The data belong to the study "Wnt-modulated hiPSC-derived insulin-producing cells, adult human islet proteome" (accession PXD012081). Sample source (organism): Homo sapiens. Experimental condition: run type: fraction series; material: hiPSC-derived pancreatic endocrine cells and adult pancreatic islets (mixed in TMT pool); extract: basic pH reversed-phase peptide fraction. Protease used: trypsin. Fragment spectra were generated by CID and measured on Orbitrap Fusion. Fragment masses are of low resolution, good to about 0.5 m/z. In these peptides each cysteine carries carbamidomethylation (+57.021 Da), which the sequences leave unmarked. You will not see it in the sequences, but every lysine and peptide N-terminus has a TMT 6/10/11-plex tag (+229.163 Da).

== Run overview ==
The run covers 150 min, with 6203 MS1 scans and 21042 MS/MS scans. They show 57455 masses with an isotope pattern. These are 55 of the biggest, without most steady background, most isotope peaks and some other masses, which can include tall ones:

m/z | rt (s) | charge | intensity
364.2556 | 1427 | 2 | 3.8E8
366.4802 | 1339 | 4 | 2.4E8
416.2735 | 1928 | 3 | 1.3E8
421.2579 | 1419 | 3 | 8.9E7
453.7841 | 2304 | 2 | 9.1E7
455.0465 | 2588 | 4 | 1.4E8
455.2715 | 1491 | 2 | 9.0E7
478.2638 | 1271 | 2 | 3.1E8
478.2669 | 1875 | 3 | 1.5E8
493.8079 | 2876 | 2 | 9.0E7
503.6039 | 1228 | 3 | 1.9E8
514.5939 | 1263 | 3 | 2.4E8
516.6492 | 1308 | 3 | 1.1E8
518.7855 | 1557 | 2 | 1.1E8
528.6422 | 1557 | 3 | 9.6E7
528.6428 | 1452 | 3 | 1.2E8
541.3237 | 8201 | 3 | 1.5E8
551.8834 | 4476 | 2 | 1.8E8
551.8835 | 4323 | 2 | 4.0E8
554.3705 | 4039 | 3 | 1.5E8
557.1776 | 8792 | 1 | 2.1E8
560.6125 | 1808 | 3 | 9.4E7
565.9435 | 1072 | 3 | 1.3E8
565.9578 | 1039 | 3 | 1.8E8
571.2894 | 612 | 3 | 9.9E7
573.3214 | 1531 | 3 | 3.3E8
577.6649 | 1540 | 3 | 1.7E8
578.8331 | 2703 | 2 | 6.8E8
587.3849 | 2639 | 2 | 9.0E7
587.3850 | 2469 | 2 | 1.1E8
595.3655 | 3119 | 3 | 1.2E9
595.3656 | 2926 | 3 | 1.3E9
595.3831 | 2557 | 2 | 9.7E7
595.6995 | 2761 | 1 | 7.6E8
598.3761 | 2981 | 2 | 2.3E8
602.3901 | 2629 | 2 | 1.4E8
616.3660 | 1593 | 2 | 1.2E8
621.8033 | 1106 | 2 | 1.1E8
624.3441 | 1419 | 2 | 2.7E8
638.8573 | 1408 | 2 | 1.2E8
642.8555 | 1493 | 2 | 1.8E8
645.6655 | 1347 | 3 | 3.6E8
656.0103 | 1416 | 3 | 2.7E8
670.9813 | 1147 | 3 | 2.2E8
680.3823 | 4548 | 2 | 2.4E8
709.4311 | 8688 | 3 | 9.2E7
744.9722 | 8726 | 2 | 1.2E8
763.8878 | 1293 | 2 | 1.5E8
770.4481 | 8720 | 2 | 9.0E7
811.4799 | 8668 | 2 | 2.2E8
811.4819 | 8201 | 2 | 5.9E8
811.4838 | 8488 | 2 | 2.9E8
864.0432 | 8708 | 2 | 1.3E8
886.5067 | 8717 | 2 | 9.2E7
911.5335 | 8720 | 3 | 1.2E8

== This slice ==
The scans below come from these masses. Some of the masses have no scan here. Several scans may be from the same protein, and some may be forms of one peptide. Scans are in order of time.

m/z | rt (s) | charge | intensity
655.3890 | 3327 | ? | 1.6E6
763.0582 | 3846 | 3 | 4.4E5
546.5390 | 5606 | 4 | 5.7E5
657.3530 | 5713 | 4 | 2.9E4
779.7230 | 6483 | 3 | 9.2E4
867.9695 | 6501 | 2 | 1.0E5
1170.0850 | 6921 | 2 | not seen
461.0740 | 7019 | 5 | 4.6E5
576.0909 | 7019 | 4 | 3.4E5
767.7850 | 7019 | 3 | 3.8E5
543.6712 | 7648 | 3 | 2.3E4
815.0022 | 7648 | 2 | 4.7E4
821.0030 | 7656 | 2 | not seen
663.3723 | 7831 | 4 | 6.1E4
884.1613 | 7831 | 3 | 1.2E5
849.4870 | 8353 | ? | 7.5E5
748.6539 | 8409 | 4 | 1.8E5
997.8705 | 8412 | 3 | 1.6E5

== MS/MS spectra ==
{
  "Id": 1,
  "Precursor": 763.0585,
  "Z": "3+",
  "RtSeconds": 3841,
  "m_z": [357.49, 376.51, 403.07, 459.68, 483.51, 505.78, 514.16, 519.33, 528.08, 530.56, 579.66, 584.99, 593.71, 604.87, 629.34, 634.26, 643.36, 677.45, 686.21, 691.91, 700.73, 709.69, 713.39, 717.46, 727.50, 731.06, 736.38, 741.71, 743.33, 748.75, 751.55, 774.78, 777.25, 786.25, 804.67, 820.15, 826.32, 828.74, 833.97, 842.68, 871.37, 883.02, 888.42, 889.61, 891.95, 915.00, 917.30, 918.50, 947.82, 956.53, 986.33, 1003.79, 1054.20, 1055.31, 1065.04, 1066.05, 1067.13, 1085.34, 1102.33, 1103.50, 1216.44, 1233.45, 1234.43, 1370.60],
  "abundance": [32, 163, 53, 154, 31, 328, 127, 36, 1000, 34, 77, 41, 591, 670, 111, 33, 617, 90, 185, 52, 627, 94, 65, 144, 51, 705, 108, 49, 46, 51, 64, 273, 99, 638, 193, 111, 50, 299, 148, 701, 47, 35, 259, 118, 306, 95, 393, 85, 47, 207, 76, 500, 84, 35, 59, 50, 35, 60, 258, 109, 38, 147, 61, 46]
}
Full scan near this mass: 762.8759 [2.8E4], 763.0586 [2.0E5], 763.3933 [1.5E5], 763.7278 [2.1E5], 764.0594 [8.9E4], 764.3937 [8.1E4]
What each peak is: y1+ = 376.51; y2+ = 505.78; y4+ = 717.46; y5+ = 774.78; y7+ = 1003.79; y10++ = 686.21; y14++ = 915.00; b3+ = 530.56; b5+ = 804.67; b7++ = 528.08; b8++ = 593.71; b10++ = 700.73; b12++ = 786.25; b13++ = 842.68; b14++ = 891.95; b15++ = 956.53; b11-H2O++ = 748.75; b12-H2O++ = 777.25; b15-H2O++ = 947.82; b6++ or b2+ = 459.68
Candidates:
* NDANCIHMVDNGIVEK | 99%
Protein: Rap1 GTPase-GDP dissociation stimulator 1 (RAP1GDS1, P52306)

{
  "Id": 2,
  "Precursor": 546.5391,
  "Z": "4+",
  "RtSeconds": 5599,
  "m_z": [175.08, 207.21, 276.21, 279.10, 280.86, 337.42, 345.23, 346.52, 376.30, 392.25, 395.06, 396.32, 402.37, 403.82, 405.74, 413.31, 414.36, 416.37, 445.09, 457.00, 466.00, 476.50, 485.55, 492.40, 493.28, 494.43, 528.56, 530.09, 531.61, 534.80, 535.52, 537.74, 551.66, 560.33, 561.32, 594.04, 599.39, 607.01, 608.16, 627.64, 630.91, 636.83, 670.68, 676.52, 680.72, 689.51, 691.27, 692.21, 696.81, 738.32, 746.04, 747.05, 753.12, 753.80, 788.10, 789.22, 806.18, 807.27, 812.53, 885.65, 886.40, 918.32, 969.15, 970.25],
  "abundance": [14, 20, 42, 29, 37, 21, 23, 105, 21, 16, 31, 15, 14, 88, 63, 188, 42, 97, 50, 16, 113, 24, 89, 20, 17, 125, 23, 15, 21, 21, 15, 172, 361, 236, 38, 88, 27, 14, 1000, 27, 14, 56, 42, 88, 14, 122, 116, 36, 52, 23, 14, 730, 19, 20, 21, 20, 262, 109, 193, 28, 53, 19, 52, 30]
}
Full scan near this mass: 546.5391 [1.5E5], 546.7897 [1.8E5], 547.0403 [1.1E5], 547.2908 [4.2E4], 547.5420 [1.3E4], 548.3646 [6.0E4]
What each peak is: y2+ = 276.21; y3+ = 413.31; y4+ = 560.33; y5+ = 691.27; y5++ = 346.52; y6+ = 806.18; y6++ = 403.82; y7++ = 485.55; y11++ = 676.52; b1+ = 345.23; b3++ = 416.37; b4++ = 466.00; b5++ = 494.43; b6++ = 551.66; b7++ = 608.16; b8++ = 689.51; b9++ = 747.05; b10++ = 812.53; y3+ isotope = 414.36; y4+ isotope = 561.32; y5+ isotope = 692.21; y6+ isotope = 807.27
Candidates:
* DKEVGNLYDMFHTR | 99%
Protein: Deoxynucleoside triphosphate triphosphohydrolase SAMHD1 (SAMHD1, Q9Y3Z3)

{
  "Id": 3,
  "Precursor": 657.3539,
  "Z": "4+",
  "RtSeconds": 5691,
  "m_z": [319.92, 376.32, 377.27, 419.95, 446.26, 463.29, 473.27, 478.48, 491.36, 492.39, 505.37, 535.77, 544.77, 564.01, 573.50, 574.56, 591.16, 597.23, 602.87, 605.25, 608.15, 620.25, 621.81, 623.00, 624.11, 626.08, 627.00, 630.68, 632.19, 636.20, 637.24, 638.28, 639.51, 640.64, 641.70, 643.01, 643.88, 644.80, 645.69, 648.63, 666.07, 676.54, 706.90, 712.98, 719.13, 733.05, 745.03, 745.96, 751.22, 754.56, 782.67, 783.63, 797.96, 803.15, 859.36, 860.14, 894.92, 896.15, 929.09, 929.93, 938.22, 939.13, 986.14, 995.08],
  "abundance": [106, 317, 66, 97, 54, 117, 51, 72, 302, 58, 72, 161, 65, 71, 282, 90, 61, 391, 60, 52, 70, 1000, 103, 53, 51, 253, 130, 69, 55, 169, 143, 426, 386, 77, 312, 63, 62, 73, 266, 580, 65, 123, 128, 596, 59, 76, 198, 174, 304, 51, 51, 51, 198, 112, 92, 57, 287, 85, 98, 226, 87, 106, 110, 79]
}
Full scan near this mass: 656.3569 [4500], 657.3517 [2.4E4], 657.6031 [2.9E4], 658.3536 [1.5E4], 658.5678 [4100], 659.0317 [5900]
What each peak is: y1+ = 376.32; y2+ = 491.36; y3+ = 638.28; y3++ = 319.92; y5++ = 419.95; b9++ = 803.15; b9+++ = 535.77; b10++ = 859.36; b11++ = 894.92; b11+++ = 597.23; b13++ = 995.08; b14+++ = 712.98; y2-H2O+ = 473.27; b13-H2O++ = 986.14; b5++ or b10+++ = 573.50; y4+ or b15+++ = 751.22; y1+ isotope = 377.27; y2+ isotope = 492.39
Candidates:
* EKEHYCLADLASLM(ox)DK | 99%
Protein: Small ribosomal subunit protein mS27 (MRPS27, Q92552)

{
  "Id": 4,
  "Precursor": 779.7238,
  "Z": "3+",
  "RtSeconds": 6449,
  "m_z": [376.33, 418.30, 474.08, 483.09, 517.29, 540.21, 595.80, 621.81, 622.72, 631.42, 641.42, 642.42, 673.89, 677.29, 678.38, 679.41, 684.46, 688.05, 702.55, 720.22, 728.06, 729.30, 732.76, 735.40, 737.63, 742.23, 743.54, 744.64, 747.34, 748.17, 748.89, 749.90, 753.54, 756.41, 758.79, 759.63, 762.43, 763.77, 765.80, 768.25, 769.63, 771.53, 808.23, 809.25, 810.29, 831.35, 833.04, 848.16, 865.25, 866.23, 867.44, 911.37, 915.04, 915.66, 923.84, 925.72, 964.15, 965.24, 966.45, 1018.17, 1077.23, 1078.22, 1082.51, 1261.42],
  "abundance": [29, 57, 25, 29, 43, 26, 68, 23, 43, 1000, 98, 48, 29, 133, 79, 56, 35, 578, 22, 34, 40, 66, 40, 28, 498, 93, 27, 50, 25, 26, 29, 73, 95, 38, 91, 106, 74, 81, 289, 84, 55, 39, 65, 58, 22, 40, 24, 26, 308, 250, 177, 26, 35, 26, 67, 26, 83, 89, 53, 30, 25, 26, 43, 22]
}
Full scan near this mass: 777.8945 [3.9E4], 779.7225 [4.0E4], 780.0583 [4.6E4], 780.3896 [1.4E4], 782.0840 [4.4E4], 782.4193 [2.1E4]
What each peak is: y4+ = 517.29; y5+ = 677.29; y6+ = 808.23; y7+ = 865.25; y8+ = 964.15; b4+ = 641.42; b5+ = 742.23; b13++ = 765.80; b4+ isotope = 642.42
Candidates:
* GQLITGM(ox)DQALVGMCVNER | 99%
Protein: Peptidyl-prolyl cis-trans isomerase FKBP9 (FKBP9, O95302)

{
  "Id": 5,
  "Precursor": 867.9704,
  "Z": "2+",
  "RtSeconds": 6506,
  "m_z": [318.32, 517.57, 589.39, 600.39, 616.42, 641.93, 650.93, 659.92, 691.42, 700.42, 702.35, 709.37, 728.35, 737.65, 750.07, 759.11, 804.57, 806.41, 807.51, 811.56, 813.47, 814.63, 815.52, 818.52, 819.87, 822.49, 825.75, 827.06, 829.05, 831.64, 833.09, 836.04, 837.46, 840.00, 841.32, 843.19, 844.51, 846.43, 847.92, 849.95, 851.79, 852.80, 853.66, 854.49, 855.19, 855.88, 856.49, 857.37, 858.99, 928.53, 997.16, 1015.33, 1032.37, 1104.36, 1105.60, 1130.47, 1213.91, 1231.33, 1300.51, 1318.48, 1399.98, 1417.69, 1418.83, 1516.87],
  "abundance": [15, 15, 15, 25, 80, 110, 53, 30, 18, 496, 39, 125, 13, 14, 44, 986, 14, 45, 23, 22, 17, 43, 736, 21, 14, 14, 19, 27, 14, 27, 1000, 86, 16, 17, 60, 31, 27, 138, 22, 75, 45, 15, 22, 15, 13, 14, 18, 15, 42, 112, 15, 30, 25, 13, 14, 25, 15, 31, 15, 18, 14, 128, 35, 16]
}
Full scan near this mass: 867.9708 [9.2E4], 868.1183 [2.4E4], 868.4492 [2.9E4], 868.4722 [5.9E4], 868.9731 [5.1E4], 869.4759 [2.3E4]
What each peak is: b3+ = 600.39; b5+ = 815.52; b6+ = 928.53; b7+ = 1015.33; b8+ = 1130.47; b11+ = 1417.69; y7-H2O+ = 702.35; precursor-H2O++ = 858.99; b11+ isotope = 1418.83
Candidates:
* ELQSQISDTSVVLS | 99%
Protein: Keratin, type II cytoskeletal 8 (KRT8, P05787) (or a close relative)

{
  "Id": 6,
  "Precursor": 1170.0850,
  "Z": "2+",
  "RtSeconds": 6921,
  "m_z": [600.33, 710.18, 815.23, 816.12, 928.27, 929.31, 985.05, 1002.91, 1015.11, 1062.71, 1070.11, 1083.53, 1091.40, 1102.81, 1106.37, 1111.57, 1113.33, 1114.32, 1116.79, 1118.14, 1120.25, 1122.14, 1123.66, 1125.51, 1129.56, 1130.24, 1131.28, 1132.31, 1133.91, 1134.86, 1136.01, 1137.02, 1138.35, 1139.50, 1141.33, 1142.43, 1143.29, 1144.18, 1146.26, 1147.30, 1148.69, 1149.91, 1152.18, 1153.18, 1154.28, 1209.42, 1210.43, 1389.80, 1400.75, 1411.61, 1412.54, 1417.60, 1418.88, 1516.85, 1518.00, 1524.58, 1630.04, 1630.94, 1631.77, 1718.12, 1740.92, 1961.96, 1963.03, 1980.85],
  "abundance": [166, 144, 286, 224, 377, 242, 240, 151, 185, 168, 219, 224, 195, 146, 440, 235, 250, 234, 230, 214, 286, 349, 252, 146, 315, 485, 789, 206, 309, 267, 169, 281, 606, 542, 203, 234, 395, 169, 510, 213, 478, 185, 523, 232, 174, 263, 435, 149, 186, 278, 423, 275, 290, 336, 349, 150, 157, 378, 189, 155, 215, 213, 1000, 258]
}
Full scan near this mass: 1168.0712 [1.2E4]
Compared with scan 5, the neutral mass is about 604.23 Da heavier. The peaks in common include scan 5's b3+, b5+, b6+, b8+ and b11+.
What each peak is: y6+ = 710.18; y11+ = 1209.42; y13+ = 1411.61; y14+ = 1524.58; y18+ = 1980.85; b3+ = 600.33; b5+ = 815.23; b6+ = 928.27; b8+ = 1130.24; b11+ = 1417.60; b12+ = 1516.85; b16+ = 1963.03; y10-NH3+ = 1091.40; b8-NH3+ = 1113.33; b6+ isotope = 929.31; b12+ isotope = 1518.00
Candidates:
* ELQSQISDTSVVLSMDN(deam)SR | 75%
Protein: Keratin, type II cytoskeletal 8 (KRT8, P05787) (or a close relative), if the peptide is right

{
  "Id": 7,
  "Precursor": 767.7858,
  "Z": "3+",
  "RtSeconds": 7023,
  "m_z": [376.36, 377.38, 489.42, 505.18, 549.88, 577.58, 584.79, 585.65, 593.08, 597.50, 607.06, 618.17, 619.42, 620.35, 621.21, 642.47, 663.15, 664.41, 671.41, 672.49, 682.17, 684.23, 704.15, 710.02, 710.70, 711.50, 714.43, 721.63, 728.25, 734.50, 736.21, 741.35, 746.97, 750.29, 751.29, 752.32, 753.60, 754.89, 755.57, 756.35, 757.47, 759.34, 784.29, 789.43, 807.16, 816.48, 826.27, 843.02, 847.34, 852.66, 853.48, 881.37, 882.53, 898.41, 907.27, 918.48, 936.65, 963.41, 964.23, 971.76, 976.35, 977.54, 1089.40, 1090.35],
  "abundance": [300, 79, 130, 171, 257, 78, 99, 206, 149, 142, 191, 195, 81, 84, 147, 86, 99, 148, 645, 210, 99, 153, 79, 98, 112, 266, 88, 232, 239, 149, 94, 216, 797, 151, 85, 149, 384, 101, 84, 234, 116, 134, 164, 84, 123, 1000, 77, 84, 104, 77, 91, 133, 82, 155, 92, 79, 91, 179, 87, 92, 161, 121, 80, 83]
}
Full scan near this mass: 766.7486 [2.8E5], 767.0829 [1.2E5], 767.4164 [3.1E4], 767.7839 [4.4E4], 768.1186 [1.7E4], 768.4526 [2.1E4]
What each peak is: y5+ = 597.50; y6+ = 734.50; y11++ = 642.47; b4+ = 671.41; b9++ = 607.06; b11++ = 728.25; b4+ isotope = 672.49
Candidates:
* VINDPIHGHIELHPLLVR | 90%
Protein: Deoxynucleoside triphosphate triphosphohydrolase SAMHD1 (SAMHD1, Q9Y3Z3)

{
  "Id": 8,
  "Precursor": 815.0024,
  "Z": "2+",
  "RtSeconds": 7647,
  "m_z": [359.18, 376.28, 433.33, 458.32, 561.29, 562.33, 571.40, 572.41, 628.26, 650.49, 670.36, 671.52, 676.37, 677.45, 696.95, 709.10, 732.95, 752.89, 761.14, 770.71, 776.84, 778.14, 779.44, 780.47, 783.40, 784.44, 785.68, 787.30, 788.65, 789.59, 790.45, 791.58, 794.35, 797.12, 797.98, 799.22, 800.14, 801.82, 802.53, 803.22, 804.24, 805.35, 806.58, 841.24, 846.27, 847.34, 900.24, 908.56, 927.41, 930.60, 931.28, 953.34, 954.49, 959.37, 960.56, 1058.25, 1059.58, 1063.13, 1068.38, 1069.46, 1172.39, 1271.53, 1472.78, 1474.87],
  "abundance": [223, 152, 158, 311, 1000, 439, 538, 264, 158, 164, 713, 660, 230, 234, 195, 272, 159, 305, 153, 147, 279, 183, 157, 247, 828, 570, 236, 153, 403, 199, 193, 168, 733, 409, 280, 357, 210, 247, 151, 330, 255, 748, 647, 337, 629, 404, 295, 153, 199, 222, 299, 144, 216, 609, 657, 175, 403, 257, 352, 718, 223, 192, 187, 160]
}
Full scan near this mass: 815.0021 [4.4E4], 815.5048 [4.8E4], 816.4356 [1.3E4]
What each peak is: y1+ = 376.28; y2+ = 433.33; y4+ = 561.29; y5+ = 676.37; y7+ = 846.27; y8+ = 959.37; b1+ = 359.18; b2+ = 458.32; b3+ = 571.40; b4+ = 670.36; b5+ = 783.40; b7+ = 953.34; b8+ = 1068.38; y4+ isotope = 562.33; b3+ isotope = 572.41; y7+ isotope = 847.34
Candidates:
* EVLVLGLDGAGK | 99%
Protein: ADP-ribosylation factor-like protein 10 (ARL10, Q8N8L6)

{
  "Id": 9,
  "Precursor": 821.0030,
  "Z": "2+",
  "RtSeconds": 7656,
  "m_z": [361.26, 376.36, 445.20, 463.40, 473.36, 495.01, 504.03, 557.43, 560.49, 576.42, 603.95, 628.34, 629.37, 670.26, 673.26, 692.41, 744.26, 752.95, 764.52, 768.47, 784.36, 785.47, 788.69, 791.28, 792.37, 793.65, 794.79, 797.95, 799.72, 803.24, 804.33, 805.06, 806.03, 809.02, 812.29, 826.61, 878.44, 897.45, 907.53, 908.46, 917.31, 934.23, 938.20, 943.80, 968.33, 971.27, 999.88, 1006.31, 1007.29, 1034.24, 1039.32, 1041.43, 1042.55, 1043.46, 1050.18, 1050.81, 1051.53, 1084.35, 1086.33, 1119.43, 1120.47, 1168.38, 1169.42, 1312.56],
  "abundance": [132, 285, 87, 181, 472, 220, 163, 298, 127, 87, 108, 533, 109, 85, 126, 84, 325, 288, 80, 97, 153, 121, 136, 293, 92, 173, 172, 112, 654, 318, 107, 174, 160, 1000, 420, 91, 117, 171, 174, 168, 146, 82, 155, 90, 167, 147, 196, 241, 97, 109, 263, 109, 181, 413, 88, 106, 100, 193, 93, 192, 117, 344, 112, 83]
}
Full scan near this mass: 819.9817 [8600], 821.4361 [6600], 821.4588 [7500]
What each peak is: y1+ = 376.36; y2+ = 473.36; y4+ = 673.26; y5+ = 744.26; y7+ = 971.27; y8+ = 1084.35; y10+ = 1312.56; b4+ = 670.26; b5+ = 784.36; b6+ = 897.45; b7+ = 968.33; b8+ = 1039.32; b9+ = 1168.38; precursor-H2O++ = 812.29; b9+ isotope = 1169.42
Candidates:
* VLDINLAAEPK | 99%
Protein: Heterogeneous nuclear ribonucleoproteins C1/C2 (HNRNPC, P07910)

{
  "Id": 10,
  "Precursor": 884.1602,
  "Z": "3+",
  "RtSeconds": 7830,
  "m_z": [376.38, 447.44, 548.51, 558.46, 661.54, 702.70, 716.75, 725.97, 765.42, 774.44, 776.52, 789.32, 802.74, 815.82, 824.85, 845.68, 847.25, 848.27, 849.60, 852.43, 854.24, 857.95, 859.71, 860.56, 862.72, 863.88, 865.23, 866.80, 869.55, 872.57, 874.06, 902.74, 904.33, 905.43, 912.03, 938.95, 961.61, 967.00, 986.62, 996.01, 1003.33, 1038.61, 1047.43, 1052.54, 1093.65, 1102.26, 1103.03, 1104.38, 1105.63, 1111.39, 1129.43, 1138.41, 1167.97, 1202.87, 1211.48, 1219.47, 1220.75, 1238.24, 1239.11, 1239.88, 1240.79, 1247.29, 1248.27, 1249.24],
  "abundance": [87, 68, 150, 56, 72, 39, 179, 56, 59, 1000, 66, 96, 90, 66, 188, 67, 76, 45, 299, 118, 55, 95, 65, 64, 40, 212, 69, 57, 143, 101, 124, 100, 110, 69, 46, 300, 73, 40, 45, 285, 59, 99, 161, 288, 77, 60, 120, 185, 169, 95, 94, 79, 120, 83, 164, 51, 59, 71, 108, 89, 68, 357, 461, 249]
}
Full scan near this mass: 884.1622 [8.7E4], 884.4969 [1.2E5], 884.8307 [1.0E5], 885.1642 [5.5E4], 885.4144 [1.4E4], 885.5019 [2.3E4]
What each peak is: y6+ = 904.33; y7+ = 1003.33; y8+ = 1104.38; y9+ = 1219.47; y10++ = 789.32; y11++ = 845.68; y12++ = 902.74; y13++ = 967.00; y14++ = 1047.43; y15++ = 1111.39; y16++ = 1167.97; b5+ = 847.25; b8++ = 716.75; b10++ = 824.85; b11++ = 874.06; b12++ = 938.95; b13++ = 996.01; b14++ = 1052.54; b5+ isotope = 848.27; y6+ isotope = 905.43
Candidates:
* SLQCENLKDTVENLTAK | 99%
Protein: Sperm-associated antigen 5 (SPAG5, Q96R06)

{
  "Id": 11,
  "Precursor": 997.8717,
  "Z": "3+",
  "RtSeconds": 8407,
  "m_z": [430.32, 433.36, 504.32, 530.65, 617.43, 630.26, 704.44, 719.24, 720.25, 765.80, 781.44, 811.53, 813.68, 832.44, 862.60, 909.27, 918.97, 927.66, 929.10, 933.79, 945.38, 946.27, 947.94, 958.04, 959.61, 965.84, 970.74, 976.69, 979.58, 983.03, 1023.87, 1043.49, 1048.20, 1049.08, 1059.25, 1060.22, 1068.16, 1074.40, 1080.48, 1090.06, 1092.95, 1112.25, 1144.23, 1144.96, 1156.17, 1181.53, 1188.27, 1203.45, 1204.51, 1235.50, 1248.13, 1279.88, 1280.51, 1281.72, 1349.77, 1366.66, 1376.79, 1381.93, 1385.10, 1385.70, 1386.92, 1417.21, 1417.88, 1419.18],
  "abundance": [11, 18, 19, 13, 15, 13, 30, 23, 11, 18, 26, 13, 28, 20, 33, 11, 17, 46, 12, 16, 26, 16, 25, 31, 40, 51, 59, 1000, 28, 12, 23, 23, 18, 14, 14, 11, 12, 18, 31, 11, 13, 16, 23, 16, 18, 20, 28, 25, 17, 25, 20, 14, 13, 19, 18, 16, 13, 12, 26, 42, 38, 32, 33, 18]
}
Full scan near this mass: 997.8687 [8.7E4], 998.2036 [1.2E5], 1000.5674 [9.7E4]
What each peak is: y6+ = 832.44; y7+ = 945.38; y9+ = 1203.45; y11++ = 862.60; y16++ = 1181.53; b12++ = 959.61; b13++ = 1023.87; b14++ = 1080.48; b16++ = 1188.27; b17-H2O++ = 1235.50; y7+ isotope = 946.27; y9+ isotope = 1204.51
Candidates:
* AEAESM(ox)YQIKYEELQSLAGK | 99%
Protein: Keratin, type II cytoskeletal 8 (KRT8, P05787) (or a close relative)

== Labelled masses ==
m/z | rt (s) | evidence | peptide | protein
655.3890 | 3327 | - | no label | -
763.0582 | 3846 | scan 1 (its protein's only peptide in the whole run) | NDANCIHMVDNGIVEK | RAP1GDS1 (rests on one peptide)
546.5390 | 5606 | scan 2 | DKEVGNLYDMFHTR | SAMHD1
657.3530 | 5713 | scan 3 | EKEHYCLADLASLM(ox)DK | MRPS27
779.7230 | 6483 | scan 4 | GQLITGM(ox)DQALVGMCVNER | FKBP9
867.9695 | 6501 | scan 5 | ELQSQISDTSVVLS | KRT8 (or a close relative)
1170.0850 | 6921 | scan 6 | ELQSQISDTSVVLSMDN(deam)SR (uncertain) | KRT8 (or a close relative), if the peptide is right
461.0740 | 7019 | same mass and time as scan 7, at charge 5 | VINDPIHGHIELHPLLVR | SAMHD1
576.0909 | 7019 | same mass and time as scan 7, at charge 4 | VINDPIHGHIELHPLLVR | SAMHD1
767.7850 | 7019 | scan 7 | VINDPIHGHIELHPLLVR | SAMHD1
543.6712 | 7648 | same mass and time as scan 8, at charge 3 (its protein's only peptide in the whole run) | EVLVLGLDGAGK | ARL10 (rests on one peptide)
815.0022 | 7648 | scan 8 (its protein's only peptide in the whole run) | EVLVLGLDGAGK | ARL10 (rests on one peptide)
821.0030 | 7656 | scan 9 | VLDINLAAEPK | HNRNPC
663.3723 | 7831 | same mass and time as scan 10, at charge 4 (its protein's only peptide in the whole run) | SLQCENLKDTVENLTAK | SPAG5 (rests on one peptide)
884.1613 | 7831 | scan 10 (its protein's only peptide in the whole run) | SLQCENLKDTVENLTAK | SPAG5 (rests on one peptide)
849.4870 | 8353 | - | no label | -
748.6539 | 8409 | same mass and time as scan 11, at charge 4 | AEAESM(ox)YQIKYEELQSLAGK | KRT8 (or a close relative)
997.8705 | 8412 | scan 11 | AEAESM(ox)YQIKYEELQSLAGK | KRT8 (or a close relative)

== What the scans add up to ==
- Scans 2 and 7: 2 peptides of Deoxynucleoside triphosphate triphosphohydrolase SAMHD1 (SAMHD1, Q9Y3Z3). These scans cover residues 117-134 and 353-366 of its 626 residues.
- Scans 5 and 11: 2 peptides of Keratin, type II cytoskeletal 8 (KRT8, P05787). These scans cover residues 234-247 and 276-295 of its 483 residues. 1 of the peptides could also come from a close relative. Scan 6 may belong here too.